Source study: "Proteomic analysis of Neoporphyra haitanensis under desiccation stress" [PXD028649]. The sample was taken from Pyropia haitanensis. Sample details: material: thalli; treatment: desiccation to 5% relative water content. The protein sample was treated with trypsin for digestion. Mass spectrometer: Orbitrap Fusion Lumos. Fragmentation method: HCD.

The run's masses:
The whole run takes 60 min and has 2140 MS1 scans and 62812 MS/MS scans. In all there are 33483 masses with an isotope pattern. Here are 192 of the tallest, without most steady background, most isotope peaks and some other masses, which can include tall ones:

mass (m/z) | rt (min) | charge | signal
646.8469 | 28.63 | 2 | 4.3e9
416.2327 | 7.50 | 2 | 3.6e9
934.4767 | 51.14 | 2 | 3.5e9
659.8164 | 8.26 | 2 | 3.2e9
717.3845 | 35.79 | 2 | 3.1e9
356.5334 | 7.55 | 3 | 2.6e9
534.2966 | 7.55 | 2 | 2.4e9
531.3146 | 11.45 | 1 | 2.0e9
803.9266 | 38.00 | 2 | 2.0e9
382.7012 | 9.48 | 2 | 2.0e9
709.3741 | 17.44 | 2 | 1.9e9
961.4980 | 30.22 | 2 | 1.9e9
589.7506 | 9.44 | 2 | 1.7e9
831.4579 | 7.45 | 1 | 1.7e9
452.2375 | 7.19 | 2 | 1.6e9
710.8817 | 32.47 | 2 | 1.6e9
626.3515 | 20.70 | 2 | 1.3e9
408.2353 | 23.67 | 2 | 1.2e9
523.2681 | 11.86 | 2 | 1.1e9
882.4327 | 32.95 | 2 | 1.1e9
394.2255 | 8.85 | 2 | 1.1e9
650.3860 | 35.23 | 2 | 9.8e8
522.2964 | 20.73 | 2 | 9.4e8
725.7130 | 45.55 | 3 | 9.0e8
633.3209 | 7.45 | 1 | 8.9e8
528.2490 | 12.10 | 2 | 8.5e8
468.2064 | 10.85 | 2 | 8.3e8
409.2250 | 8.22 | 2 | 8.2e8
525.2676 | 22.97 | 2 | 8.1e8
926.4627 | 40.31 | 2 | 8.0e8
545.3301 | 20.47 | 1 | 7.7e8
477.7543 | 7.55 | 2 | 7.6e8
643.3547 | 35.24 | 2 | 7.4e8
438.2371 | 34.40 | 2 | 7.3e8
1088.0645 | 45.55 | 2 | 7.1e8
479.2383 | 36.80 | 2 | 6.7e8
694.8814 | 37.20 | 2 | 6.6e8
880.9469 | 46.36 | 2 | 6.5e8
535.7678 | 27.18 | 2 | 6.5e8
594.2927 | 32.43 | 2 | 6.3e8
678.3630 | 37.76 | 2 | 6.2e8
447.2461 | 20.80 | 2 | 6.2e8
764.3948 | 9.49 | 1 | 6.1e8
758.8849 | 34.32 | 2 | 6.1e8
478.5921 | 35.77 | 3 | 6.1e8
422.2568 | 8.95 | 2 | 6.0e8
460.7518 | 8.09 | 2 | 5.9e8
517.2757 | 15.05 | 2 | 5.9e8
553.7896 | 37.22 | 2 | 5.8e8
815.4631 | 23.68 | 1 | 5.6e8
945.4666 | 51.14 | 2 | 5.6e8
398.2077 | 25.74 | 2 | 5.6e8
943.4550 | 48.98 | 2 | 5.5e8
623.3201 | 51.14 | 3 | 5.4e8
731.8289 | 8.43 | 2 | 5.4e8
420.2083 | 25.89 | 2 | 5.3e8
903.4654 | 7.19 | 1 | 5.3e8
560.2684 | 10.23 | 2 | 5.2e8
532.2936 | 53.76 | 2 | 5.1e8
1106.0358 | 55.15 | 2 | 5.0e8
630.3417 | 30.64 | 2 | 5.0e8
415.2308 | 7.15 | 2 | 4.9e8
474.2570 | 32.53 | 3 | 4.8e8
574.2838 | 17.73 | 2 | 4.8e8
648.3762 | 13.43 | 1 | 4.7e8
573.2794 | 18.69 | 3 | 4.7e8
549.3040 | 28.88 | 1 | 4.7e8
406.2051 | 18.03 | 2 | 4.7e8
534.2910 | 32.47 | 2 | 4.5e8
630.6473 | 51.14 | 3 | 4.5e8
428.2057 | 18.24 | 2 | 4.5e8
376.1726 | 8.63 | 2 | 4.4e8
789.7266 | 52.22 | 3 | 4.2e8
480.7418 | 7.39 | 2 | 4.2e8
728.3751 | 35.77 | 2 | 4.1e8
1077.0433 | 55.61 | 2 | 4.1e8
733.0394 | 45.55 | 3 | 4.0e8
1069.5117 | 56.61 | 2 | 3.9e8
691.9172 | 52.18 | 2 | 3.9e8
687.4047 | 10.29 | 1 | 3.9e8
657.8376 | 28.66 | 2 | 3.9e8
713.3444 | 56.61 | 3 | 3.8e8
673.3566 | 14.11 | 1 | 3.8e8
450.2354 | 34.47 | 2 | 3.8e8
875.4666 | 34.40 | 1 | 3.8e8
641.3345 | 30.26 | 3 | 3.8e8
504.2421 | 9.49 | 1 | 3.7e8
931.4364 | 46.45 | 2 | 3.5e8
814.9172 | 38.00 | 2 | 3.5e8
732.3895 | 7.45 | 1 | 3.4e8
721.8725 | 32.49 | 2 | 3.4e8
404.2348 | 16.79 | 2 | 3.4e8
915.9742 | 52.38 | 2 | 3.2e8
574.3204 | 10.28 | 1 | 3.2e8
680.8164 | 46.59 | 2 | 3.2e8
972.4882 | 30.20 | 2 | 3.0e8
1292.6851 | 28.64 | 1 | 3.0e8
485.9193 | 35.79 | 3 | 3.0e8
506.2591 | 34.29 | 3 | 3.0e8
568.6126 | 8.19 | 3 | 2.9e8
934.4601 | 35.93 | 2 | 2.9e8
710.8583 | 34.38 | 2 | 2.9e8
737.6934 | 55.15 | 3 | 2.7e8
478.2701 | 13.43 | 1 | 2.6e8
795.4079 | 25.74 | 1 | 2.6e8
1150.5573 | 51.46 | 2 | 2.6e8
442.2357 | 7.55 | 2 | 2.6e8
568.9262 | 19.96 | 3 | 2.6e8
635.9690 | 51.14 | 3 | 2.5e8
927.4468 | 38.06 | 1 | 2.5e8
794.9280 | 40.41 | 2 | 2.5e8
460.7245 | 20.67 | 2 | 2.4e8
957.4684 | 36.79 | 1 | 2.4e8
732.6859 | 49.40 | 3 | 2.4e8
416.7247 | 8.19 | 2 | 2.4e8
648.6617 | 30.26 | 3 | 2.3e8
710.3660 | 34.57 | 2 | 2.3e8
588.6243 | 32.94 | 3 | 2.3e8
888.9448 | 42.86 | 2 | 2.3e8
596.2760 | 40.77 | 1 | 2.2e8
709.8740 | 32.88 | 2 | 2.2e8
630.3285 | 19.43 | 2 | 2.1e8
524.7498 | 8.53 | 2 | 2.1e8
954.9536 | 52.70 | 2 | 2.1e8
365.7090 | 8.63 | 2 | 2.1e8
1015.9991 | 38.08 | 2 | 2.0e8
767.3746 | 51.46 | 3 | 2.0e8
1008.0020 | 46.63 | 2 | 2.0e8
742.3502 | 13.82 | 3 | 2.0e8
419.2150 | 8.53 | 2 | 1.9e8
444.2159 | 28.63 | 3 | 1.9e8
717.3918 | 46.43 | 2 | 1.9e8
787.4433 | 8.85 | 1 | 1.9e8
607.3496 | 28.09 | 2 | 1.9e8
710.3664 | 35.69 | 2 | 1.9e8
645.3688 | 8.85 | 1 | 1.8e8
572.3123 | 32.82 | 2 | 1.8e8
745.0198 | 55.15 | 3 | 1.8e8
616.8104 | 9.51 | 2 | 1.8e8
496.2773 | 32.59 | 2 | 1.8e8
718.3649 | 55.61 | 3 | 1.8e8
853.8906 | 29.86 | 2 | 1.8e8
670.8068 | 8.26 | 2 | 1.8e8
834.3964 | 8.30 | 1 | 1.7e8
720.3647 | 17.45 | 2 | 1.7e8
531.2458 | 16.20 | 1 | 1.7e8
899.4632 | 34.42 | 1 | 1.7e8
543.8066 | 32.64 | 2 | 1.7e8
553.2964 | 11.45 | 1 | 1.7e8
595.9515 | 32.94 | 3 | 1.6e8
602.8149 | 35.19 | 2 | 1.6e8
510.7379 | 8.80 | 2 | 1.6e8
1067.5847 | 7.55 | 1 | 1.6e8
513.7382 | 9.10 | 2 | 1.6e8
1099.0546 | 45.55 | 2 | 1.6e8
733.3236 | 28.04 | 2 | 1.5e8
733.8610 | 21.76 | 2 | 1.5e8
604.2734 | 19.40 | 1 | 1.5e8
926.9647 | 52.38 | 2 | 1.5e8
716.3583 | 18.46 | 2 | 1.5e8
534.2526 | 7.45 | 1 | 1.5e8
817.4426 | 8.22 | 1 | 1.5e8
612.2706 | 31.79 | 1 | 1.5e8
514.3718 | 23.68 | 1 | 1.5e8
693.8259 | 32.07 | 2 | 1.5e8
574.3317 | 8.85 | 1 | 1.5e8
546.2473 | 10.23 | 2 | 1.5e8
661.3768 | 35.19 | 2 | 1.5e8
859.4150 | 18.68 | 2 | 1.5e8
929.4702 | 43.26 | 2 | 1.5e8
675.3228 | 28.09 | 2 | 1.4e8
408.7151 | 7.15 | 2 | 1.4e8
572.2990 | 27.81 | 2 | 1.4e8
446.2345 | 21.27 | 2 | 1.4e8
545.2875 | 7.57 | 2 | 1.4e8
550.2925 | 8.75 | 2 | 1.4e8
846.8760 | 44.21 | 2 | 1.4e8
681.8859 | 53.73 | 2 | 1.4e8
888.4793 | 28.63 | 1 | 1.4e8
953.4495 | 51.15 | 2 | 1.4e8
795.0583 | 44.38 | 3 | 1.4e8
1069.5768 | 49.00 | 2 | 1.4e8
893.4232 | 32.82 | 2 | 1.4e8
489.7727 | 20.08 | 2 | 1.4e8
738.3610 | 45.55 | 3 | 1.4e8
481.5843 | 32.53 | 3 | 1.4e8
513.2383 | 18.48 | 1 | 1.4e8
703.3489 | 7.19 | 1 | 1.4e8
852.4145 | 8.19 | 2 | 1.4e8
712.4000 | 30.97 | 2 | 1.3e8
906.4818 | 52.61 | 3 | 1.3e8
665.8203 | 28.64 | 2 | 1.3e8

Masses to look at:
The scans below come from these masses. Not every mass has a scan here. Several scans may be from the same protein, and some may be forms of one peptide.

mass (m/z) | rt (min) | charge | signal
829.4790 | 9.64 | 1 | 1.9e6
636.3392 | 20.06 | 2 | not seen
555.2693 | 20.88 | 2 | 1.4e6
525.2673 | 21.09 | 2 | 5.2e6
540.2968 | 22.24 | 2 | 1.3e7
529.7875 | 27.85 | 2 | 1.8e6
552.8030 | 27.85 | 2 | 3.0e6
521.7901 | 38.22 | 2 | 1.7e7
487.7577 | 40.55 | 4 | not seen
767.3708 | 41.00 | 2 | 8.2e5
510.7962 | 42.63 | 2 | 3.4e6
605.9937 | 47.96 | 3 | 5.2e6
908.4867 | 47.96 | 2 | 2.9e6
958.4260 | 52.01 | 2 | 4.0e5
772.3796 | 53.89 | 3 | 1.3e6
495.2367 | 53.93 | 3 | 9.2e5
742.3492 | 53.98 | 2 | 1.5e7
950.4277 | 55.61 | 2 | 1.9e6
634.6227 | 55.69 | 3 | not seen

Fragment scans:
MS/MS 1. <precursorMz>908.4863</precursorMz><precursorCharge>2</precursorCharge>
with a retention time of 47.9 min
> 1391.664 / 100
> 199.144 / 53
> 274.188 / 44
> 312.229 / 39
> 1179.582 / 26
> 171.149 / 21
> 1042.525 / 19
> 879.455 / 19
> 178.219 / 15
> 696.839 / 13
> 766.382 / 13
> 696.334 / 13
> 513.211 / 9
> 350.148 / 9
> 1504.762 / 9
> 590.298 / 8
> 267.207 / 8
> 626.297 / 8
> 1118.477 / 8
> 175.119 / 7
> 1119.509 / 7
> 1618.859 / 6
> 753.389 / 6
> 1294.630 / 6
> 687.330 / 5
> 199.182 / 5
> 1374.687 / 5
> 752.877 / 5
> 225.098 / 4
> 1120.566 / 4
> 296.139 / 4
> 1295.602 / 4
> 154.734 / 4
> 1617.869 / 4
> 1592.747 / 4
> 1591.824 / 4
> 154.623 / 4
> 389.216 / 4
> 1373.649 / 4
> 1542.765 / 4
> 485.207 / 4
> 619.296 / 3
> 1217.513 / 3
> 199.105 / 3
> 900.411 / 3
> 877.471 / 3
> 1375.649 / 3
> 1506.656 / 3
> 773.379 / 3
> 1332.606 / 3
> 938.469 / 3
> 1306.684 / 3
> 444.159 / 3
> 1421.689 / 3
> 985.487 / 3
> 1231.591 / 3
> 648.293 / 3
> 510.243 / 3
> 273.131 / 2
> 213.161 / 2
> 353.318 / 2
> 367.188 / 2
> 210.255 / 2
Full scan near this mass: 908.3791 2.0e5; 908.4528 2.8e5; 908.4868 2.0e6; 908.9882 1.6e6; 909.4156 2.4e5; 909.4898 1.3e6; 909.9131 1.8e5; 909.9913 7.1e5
Proposed peptide: VVIIPDHYIFTEDVR
Confidence: 99%
From: Uncharacterized protein (I4F81_005985, A0ACC3BZZ0, Pyropia yezoensis)
Marked peaks: {"1391.664": "y11", "199.144": "b2", "274.188": "y2", "312.229": "b3", "1179.582": "y9", "171.149": "a2", "1042.525": "y8", "879.455": "y7", "696.839": "y11++ isotope", "766.382": "y6", "696.334": "y11++", "513.211": "int PDHY", "350.148": "int PDH", "1504.762": "y12", "590.298": "y9++", "626.297": "int PDHYI", "175.119": "y1", "687.330": "y11-H2O++", "752.877": "y12++", "389.216": "y3", "1373.649": "y11-H2O", "213.161": "int VI"}

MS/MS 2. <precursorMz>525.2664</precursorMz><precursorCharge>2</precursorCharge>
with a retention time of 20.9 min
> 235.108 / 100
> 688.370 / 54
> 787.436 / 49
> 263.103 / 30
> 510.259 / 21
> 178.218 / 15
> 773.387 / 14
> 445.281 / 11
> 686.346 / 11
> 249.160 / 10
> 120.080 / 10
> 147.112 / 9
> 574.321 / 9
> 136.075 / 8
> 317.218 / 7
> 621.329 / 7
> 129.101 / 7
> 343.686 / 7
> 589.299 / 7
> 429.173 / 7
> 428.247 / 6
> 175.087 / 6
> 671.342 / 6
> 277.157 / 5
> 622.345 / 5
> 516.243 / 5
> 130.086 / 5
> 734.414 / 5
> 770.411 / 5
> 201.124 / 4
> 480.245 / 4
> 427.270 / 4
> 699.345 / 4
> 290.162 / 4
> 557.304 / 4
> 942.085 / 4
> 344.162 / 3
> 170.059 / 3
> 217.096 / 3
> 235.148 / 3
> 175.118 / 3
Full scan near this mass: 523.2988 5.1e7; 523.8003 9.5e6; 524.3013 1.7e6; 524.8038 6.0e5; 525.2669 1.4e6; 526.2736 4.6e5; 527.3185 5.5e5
Proposed peptide: DFVNEQGIK
Confidence: 99%
From: Uncharacterized protein (I4F81_005985, A0ACC3BZZ0, Pyropia yezoensis)
Marked peaks: {"235.108": "a2", "688.370": "y6", "787.436": "y7", "263.103": "b2", "445.281": "y4", "120.080": "F immonium", "147.112": "y1", "574.321": "y5", "317.218": "y3", "129.101": "y1-H2O", "429.173": "int NEQG", "428.247": "y4-NH3", "671.342": "y6-NH3", "130.086": "y1-NH3", "770.411": "y7-NH3", "427.270": "y4-H2O", "344.162": "b3-H2O"}

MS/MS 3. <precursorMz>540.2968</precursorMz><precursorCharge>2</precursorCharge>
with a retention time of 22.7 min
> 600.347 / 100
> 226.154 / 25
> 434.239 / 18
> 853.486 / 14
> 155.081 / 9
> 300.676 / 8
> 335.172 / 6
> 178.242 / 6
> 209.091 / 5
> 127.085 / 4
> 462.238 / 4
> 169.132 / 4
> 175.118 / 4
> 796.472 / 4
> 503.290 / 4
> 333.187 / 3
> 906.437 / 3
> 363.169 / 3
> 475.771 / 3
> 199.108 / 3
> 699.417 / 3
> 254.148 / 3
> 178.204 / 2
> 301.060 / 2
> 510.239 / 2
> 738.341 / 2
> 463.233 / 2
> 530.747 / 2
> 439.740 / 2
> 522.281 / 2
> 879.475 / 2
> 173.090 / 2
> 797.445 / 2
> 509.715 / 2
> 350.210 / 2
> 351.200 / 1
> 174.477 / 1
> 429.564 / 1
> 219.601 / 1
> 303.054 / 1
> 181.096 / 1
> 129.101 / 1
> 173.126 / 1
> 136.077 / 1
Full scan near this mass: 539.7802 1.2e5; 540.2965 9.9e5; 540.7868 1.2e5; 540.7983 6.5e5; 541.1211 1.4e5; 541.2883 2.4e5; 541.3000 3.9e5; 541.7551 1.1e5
Proposed peptide: EPGPVPGIGTR
Confidence: 99%
From: Uncharacterized protein (I4F81_009731, A0ACC3CAP4, Pyropia yezoensis)
Marked peaks: {"600.347": "y6", "853.486": "y9", "155.081": "int PG", "300.676": "y6++", "209.091": "b2-H2O", "127.085": "int PG-CO", "462.238": "b5-H2O", "175.118": "y1", "796.472": "y8", "503.290": "y5", "333.187": "y3", "363.169": "b4-H2O", "475.771": "y10++", "199.108": "a2", "699.417": "y7", "254.148": "int GPV", "350.210": "y7++", "351.200": "int PGPV"}

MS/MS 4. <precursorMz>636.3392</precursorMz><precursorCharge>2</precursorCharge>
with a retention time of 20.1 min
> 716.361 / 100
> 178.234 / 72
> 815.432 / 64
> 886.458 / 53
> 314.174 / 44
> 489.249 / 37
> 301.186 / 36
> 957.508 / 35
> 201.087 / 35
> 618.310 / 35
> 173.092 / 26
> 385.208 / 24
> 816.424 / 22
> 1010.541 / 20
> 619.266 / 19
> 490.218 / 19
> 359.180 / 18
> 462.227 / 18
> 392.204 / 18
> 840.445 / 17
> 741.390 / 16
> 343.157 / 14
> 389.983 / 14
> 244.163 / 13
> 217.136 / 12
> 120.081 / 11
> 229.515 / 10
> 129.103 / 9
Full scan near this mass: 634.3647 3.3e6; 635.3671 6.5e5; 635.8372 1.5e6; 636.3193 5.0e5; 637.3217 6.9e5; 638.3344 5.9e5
Proposed peptide: ELAAAAHFERR isolated at M+1
Confidence: 55%
Next best: something unlisted, probability 45%
From: Uncharacterized protein (I4F81_003046, A0ACC3BSH8, Pyropia yezoensis), if the peptide is right
Marked peaks: {"815.432": "y6", "886.458": "y7", "314.174": "b3", "957.508": "y8", "385.208": "b4", "1010.541": "y9-H2O", "120.081": "F immonium"}

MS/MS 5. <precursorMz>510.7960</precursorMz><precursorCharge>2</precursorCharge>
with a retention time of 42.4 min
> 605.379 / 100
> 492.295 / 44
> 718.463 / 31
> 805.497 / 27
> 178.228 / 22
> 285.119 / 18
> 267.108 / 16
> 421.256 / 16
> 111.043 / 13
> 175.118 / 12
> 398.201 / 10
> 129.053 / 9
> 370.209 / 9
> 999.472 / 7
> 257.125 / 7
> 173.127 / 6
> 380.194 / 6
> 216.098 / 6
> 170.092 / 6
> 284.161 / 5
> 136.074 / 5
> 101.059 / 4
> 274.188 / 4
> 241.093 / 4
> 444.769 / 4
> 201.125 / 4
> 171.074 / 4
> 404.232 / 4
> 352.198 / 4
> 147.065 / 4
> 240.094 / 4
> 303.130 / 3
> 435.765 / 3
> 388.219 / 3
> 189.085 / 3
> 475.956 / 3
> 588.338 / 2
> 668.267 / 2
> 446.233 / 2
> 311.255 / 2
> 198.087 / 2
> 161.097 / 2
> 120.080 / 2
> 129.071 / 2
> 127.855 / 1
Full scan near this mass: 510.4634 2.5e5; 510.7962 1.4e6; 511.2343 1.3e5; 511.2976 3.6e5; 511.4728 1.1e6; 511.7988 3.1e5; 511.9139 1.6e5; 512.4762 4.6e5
Proposed peptide: GGTSIIAFVR
Confidence: 99%
From: Uncharacterized protein (I4F81_009731, A0ACC3CAP4, Pyropia yezoensis)
Marked peaks: {"605.379": "y5", "492.295": "y4", "718.463": "y6", "805.497": "y7", "285.119": "b4-H2O", "421.256": "y3", "175.118": "y1", "398.201": "b5-H2O", "173.127": "int SI-CO", "216.098": "b3", "274.188": "y2", "444.769": "y8-H2O++", "201.125": "int SI", "404.232": "y3-NH3", "303.130": "b4", "198.087": "b3-H2O", "120.080": "F immonium"}

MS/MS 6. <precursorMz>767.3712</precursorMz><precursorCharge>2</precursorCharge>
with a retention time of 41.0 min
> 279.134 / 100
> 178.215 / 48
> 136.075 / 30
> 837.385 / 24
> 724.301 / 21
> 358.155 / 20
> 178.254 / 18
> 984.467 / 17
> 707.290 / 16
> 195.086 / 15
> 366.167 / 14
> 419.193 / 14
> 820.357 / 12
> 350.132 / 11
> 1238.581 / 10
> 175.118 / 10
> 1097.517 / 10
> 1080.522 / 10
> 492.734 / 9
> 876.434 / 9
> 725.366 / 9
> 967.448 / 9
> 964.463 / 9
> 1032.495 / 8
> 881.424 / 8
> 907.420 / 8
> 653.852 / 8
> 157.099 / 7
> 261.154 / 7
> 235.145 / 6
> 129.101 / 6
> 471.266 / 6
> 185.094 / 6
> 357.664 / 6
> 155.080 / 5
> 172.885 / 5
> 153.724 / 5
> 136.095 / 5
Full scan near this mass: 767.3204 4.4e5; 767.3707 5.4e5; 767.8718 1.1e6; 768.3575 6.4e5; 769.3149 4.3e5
Proposed peptide: QGHSEGQIFLASPY
Confidence: 90%
From: Uncharacterized protein (I4F81_005985, A0ACC3BZZ0, Pyropia yezoensis)
Marked peaks: {"279.134": "y2", "136.075": "Y immonium", "837.385": "b8", "724.301": "b7", "984.467": "b9", "195.086": "int GH", "366.167": "y3", "419.193": "b8++", "820.357": "b8-NH3", "1238.581": "b12-NH3", "1097.517": "b10", "1080.522": "b10-NH3", "492.734": "b9++", "157.099": "int SP-CO", "185.094": "int SP"}

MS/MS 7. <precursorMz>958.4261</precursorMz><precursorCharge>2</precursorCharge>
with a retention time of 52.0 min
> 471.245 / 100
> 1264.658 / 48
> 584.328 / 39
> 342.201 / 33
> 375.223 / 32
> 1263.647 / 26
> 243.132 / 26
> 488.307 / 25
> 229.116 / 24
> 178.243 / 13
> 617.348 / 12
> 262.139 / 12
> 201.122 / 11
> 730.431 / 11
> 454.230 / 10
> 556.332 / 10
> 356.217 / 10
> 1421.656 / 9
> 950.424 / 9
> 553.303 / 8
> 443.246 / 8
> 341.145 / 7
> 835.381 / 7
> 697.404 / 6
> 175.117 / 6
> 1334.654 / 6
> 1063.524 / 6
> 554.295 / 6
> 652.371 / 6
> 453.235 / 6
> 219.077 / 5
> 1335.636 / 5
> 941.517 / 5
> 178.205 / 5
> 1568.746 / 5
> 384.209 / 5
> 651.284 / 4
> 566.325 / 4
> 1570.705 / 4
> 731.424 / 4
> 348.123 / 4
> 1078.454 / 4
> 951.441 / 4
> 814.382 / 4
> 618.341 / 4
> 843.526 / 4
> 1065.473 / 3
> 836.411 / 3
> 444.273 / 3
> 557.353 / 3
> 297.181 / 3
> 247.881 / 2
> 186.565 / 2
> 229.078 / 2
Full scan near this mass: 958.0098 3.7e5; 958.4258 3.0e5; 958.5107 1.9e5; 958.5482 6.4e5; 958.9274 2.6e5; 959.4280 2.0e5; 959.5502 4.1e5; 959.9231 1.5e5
Proposed peptide: AM(+15.99)EFSGDVIDALSMEER
Confidence: 90%
From: Uncharacterized protein (I4F81_005985, A0ACC3BZZ0, Pyropia yezoensis)
Marked peaks: {"1421.656": "y13", "950.424": "y8", "835.381": "y7", "175.117": "y1", "1063.524": "y9", "219.077": "b2", "1568.746": "y14", "651.284": "y5", "348.123": "b3"}

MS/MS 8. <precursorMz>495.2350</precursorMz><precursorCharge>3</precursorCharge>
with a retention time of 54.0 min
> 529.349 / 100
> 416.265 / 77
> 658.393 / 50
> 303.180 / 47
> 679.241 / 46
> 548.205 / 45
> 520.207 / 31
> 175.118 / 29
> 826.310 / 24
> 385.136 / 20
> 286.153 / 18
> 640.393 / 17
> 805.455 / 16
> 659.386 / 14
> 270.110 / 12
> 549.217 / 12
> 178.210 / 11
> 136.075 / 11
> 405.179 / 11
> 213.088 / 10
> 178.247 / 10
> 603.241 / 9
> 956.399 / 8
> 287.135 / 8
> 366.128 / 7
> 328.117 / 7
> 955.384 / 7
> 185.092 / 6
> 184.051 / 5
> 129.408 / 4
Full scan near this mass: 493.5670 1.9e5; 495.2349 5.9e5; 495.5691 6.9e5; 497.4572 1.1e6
Proposed peptide: DPDGYMFELIQR
Confidence: 99%
From: Uncharacterized protein (I4F81_009731, A0ACC3CAP4, Pyropia yezoensis)
Marked peaks: {"529.349": "y4", "416.265": "y3", "658.393": "y5", "303.180": "y2", "679.241": "b6", "548.205": "b5", "520.207": "a5", "175.118": "y1", "826.310": "b7", "385.136": "b4", "286.153": "y2-NH3", "640.393": "y5-H2O", "805.455": "y6", "270.110": "int PDG", "136.075": "Y immonium", "213.088": "b2", "328.117": "b3", "185.092": "a2"}

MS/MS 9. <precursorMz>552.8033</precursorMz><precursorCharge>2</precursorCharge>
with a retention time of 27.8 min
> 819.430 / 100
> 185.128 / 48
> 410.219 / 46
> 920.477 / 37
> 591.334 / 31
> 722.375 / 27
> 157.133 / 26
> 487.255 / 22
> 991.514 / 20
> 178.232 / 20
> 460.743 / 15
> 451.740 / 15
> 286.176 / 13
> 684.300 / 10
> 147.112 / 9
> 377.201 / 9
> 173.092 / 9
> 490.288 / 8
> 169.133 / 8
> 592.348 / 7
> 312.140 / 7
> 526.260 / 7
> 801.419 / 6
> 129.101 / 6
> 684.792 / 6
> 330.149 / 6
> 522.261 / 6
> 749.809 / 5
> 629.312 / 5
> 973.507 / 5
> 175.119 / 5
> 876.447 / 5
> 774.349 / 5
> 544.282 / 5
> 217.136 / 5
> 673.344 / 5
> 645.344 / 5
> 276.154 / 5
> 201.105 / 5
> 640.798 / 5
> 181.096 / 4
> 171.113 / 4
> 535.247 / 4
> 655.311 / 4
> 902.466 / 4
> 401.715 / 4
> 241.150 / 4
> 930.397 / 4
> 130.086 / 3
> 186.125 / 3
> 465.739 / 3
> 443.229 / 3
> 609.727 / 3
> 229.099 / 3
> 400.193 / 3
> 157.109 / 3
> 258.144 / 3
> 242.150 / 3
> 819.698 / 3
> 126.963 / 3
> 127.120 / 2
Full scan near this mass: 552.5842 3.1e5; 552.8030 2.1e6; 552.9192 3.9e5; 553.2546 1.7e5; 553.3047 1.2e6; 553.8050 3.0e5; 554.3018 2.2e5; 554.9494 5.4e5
Proposed peptide: IATPMTLTEK
Confidence: 99%
From: Uncharacterized protein (I4F81_005985, A0ACC3BZZ0, Pyropia yezoensis)
Marked peaks: {"819.430": "y7", "185.128": "b2", "410.219": "y7++", "920.477": "y8", "591.334": "y5", "722.375": "y6", "157.133": "a2", "487.255": "y9-H2O++", "991.514": "y9", "460.743": "y8++", "451.740": "y8-H2O++", "286.176": "b3", "147.112": "y1", "377.201": "y3", "173.092": "int AT", "490.288": "y4", "312.140": "int TPM-H2O", "801.419": "y7-H2O", "129.101": "y1-H2O", "330.149": "int TPM", "973.507": "y9-H2O", "544.282": "prec-NH3++", "276.154": "y2", "201.105": "int PM-CO", "902.466": "y8-H2O", "130.086": "y1-NH3", "229.099": "int PM", "258.144": "y2-H2O"}

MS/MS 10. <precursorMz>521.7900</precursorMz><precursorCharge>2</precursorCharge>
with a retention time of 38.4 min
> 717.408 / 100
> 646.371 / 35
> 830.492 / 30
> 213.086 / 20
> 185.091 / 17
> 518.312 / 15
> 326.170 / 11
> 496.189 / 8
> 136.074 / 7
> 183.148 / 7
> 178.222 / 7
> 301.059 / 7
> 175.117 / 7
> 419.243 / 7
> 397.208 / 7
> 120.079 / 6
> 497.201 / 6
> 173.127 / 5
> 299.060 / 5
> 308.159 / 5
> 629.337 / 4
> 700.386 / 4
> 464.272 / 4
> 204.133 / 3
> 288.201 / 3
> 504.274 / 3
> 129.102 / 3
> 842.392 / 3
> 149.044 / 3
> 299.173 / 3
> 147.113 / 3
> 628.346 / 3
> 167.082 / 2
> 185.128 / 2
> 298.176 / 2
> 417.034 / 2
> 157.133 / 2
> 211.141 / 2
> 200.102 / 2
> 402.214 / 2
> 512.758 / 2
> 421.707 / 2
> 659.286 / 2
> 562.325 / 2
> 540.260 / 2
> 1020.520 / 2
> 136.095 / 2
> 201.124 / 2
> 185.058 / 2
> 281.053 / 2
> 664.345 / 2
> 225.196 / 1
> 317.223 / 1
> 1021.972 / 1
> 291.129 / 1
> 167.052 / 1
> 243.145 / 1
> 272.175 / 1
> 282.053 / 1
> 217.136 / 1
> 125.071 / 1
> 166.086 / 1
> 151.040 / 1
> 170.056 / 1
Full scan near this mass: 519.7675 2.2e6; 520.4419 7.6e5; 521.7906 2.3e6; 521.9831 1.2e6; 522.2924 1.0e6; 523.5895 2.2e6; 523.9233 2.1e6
Proposed peptide: DPIAQVMLR
Confidence: 99%
From: Uncharacterized protein (I4F81_009731, A0ACC3CAP4, Pyropia yezoensis)
Marked peaks: {"717.408": "y6", "646.371": "y5", "830.492": "y7", "213.086": "b2", "185.091": "a2", "518.312": "y4", "326.170": "b3", "175.117": "y1", "419.243": "y3", "397.208": "b4", "308.159": "b3-H2O", "629.337": "y5-NH3", "700.386": "y6-NH3", "464.272": "y8++", "288.201": "y2", "299.173": "int AQV", "185.128": "int IA", "298.176": "a3", "157.133": "int IA-CO", "200.102": "int AQ", "402.214": "y3-NH3"}

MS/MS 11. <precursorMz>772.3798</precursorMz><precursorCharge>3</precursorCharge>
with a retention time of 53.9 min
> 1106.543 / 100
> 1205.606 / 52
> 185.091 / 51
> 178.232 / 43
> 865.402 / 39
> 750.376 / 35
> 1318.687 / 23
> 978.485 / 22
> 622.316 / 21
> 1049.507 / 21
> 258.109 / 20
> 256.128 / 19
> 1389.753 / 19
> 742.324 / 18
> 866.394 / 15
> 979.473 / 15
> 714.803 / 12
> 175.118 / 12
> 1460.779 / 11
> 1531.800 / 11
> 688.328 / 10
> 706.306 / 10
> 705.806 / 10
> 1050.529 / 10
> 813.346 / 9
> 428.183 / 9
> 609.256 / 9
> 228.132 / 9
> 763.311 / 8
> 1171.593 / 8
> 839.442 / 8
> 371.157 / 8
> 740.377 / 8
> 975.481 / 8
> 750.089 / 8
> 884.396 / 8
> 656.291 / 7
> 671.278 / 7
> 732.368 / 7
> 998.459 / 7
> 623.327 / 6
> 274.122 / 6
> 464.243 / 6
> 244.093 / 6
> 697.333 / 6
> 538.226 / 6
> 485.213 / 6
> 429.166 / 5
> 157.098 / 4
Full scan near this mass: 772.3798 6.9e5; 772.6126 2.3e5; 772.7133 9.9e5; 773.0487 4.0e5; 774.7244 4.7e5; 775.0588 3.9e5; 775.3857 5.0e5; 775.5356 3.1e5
Proposed peptide: (+42.01)-AAADGGGGGGAAAALVGALDQGTTSTR
Confidence: 99%
From: glycerol kinase (T1UNU8, Pyropia haitanensis)
Marked peaks: {"1106.543": "y11", "1205.606": "y12", "185.091": "b2", "865.402": "y8", "750.376": "y7", "1318.687": "y13", "978.485": "y9", "622.316": "y6", "1049.507": "y10", "258.109": "int AAD", "256.128": "b3", "1389.753": "y14", "175.118": "y1", "1460.779": "y15", "1531.800": "y16", "428.183": "b5", "228.132": "a3", "371.157": "b4", "732.368": "y7-H2O", "464.243": "y4", "244.093": "int DQ", "157.098": "a2"}

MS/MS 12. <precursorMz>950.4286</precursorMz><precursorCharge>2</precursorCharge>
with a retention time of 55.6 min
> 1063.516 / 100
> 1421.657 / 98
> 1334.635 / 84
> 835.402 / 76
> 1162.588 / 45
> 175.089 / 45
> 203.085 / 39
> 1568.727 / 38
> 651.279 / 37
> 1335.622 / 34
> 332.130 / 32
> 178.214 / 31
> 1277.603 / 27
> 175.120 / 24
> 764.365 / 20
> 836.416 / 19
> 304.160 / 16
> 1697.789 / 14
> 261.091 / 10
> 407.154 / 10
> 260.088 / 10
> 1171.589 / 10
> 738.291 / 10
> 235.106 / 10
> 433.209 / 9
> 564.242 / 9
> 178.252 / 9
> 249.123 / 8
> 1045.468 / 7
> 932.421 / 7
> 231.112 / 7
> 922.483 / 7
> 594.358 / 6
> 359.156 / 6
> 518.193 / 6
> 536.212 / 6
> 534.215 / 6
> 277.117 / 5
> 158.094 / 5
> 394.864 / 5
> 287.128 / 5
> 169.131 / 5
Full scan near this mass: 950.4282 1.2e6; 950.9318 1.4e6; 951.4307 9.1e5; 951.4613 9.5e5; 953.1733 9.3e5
Compared with scan 7, the neutral mass is about 16.00 Da lighter. The peaks in common include scan 7's y1, y5, y9, y13 and y14. Shifted by that mass: that scan's b2 to 203.085, b3 to 332.130.
Proposed peptide: AMEFSGDVIDALSMEER
Confidence: 99%
From: Uncharacterized protein (I4F81_005985, A0ACC3BZZ0, Pyropia yezoensis)
Marked peaks: {"1063.516": "y9", "1421.657": "y13", "1334.635": "y12", "835.402": "y7", "1162.588": "y10", "175.089": "a2", "203.085": "b2", "1568.727": "y14", "651.279": "y5", "332.130": "b3", "1277.603": "y11", "175.120": "y1", "764.365": "y6", "304.160": "y2", "1697.789": "y15", "261.091": "int ME", "260.088": "int SGD", "433.209": "y3", "564.242": "y4", "249.123": "int EF-CO", "932.421": "b9-H2O", "359.156": "int SGDV", "277.117": "int EF", "158.094": "y1-NH3"}

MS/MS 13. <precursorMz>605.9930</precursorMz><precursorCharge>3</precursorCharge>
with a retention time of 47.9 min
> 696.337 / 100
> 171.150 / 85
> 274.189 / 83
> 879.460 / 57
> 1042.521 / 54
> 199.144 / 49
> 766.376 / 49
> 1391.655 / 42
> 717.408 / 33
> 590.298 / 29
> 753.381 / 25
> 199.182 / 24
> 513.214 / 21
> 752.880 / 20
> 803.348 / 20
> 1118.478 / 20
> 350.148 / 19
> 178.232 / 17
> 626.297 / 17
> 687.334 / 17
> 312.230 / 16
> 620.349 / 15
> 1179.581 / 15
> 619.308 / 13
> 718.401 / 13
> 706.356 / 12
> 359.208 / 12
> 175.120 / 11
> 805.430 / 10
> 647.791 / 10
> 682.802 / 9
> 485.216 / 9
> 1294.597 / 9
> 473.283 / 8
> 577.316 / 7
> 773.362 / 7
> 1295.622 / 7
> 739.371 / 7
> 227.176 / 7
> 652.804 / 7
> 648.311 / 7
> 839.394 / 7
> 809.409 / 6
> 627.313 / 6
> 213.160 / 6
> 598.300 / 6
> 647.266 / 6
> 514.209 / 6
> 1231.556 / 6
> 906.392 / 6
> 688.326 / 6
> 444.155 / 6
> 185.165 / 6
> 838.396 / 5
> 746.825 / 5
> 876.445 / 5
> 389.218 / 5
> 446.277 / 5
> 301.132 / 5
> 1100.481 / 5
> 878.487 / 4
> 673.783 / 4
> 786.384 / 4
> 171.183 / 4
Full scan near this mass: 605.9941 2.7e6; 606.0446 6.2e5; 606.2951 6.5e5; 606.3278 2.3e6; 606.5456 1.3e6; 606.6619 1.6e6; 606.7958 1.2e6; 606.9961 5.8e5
Same neutral mass as scan 1, in a different charge state and at about the same time. Shared peaks include scan 1's y6, y7, y8, y9, y9++, y11, y11++ and y12++.
Proposed peptide: VVIIPDHYIFTEDVR
Confidence: 99%
From: Uncharacterized protein (I4F81_005985, A0ACC3BZZ0, Pyropia yezoensis)
Marked peaks: {"696.337": "y11++", "171.150": "a2", "274.189": "y2", "879.460": "y7", "1042.521": "y8", "199.144": "b2", "766.376": "y6", "1391.655": "y11", "590.298": "y9++", "753.381": "y12++ isotope", "199.182": "int II-CO", "513.214": "int PDHY", "752.880": "y12++", "350.148": "int PDH", "626.297": "int PDHYI", "687.334": "y11-H2O++", "312.230": "b3", "1179.581": "y9", "619.308": "y5", "175.120": "y1", "1294.597": "y10", "773.362": "int PDHYIF", "227.176": "int II", "809.409": "y13++", "213.160": "int VI", "185.165": "int VI-CO", "389.218": "y3", "301.132": "int HY"}
Probably mixed in: SHAVDWAATAVEMGTLR/3 at m/z 605.63, with y4 446.277, y5 577.316, y6 706.356, y7 805.430

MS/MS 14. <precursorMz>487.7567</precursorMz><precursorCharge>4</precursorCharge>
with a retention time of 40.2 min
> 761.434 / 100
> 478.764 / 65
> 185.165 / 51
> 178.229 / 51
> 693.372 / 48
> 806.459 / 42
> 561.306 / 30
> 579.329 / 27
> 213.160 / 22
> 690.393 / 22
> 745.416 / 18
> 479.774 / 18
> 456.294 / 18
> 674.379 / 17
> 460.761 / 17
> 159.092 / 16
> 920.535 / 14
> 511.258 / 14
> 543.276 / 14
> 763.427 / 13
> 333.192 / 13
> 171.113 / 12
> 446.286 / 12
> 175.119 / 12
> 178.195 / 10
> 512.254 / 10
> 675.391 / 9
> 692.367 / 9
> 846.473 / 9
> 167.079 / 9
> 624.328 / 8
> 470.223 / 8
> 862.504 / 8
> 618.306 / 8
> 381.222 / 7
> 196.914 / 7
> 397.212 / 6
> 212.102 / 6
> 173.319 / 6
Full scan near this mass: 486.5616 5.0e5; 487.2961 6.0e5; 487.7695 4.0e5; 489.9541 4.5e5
Proposed peptide: unassigned

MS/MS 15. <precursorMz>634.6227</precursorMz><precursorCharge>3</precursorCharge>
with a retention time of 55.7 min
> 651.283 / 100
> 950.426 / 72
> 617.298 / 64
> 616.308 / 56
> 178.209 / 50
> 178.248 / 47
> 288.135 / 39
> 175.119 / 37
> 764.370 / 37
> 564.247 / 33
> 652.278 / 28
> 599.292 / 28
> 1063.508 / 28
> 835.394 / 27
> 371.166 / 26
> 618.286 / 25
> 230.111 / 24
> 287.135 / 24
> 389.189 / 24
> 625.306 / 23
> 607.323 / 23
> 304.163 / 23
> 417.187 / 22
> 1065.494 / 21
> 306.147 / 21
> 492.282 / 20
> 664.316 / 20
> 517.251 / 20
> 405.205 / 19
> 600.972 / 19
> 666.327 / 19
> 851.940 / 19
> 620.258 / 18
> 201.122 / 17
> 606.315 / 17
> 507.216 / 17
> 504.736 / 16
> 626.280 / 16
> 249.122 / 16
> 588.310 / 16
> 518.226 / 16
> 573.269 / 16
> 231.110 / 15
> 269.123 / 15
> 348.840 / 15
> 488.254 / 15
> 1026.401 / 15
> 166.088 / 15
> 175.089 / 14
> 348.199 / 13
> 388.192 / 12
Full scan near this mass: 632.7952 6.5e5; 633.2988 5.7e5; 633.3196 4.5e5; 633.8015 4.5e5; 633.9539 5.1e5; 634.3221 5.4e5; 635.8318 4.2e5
Proposed peptide: AMEFSGDVIDALSMEER isolated at M+2
Confidence: 99%
From: Uncharacterized protein (I4F81_005985, A0ACC3BZZ0, Pyropia yezoensis)
Marked peaks: {"651.283": "y5", "950.426": "b9", "175.119": "y1", "764.370": "y6", "564.247": "y4", "1063.508": "y9", "835.394": "y7", "287.135": "y2-NH3", "304.163": "y2", "573.269": "y10-NH3++", "175.089": "a2"}

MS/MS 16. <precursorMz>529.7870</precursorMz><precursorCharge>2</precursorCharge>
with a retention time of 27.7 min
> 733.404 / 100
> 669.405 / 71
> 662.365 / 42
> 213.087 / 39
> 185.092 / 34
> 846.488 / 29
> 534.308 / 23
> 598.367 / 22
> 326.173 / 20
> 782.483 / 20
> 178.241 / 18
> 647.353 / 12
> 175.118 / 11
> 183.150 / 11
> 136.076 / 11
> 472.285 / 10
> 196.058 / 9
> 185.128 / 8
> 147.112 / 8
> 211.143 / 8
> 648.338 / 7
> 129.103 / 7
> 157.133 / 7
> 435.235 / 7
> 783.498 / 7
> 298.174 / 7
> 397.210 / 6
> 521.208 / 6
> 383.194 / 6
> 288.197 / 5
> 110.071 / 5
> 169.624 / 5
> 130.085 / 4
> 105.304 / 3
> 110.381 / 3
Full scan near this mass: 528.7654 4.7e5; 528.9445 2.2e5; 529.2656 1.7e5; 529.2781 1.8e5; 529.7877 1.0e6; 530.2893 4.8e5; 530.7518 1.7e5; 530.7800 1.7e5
Relative to scan 10, the neutral mass is about 15.99 Da heavier. Shared peaks include scan 10's b2, b3, b4 and y1. Shifted by that mass: that scan's y3 to 435.235, y4 to 534.308, y5 to 662.365, y6 to 733.404, y7 to 846.488.
Proposed peptide: DPIAQVM(+15.99)LR
Confidence: 99%
From: Uncharacterized protein (I4F81_009731, A0ACC3CAP4, Pyropia yezoensis)
Marked peaks: {"733.404": "y6", "669.405": "y6-CH4SO", "662.365": "y5", "213.087": "b2", "185.092": "a2", "846.488": "y7", "534.308": "y4", "598.367": "y5-CH4SO", "326.173": "b3", "175.118": "y1", "183.150": "int PI-CO", "185.128": "int IA", "211.143": "int PI", "157.133": "int IA-CO", "435.235": "y3", "298.174": "a3", "397.210": "b4"}

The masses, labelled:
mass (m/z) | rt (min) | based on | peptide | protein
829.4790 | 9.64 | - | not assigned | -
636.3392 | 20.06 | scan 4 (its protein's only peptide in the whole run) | ELAAAAHFERR isolated at M+1 (uncertain) | Uncharacterized protein (A0ACC3BSH8), if the peptide is right (rests on one peptide)
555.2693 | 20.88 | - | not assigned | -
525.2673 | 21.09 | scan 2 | DFVNEQGIK | Uncharacterized protein (A0ACC3BZZ0)
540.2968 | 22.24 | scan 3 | EPGPVPGIGTR | Uncharacterized protein (A0ACC3CAP4)
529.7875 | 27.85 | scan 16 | DPIAQVM(+15.99)LR | Uncharacterized protein (A0ACC3CAP4)
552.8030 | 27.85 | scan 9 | IATPMTLTEK | Uncharacterized protein (A0ACC3BZZ0)
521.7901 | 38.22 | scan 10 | DPIAQVMLR | Uncharacterized protein (A0ACC3CAP4)
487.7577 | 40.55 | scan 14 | not assigned | -
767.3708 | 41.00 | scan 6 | QGHSEGQIFLASPY | Uncharacterized protein (A0ACC3BZZ0)
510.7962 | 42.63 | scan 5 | GGTSIIAFVR | Uncharacterized protein (A0ACC3CAP4)
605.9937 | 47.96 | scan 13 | VVIIPDHYIFTEDVR | Uncharacterized protein (A0ACC3BZZ0)
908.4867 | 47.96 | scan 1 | VVIIPDHYIFTEDVR | Uncharacterized protein (A0ACC3BZZ0)
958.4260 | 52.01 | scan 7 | AM(+15.99)EFSGDVIDALSMEER | Uncharacterized protein (A0ACC3BZZ0)
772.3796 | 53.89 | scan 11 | (+42.01)-AAADGGGGGGAAAALVGALDQGTTSTR | glycerol kinase (T1UNU8)
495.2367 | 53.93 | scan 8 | DPDGYMFELIQR | Uncharacterized protein (A0ACC3CAP4)
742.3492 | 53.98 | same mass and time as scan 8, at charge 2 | DPDGYMFELIQR | Uncharacterized protein (A0ACC3CAP4)
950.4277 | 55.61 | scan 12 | AMEFSGDVIDALSMEER | Uncharacterized protein (A0ACC3BZZ0)
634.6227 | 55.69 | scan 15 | AMEFSGDVIDALSMEER isolated at M+2 | Uncharacterized protein (A0ACC3BZZ0)

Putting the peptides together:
- Scans 1, 2, 6, 7, 9, 12, 13 and 15: 5 peptides of Uncharacterized protein (I4F81_005985, A0ACC3BZZ0, Pyropia yezoensis). These scans cover residues 66-75, 129-143, 153-161, 274-290 and 475-488 of its 522 residues.
- Scans 3, 5, 8, 10 and 16: 4 peptides of Uncharacterized protein (I4F81_009731, A0ACC3CAP4, Pyropia yezoensis). These scans cover residues 1151-1172, 1176-1184 and 1274-1284 of its 1310 residues.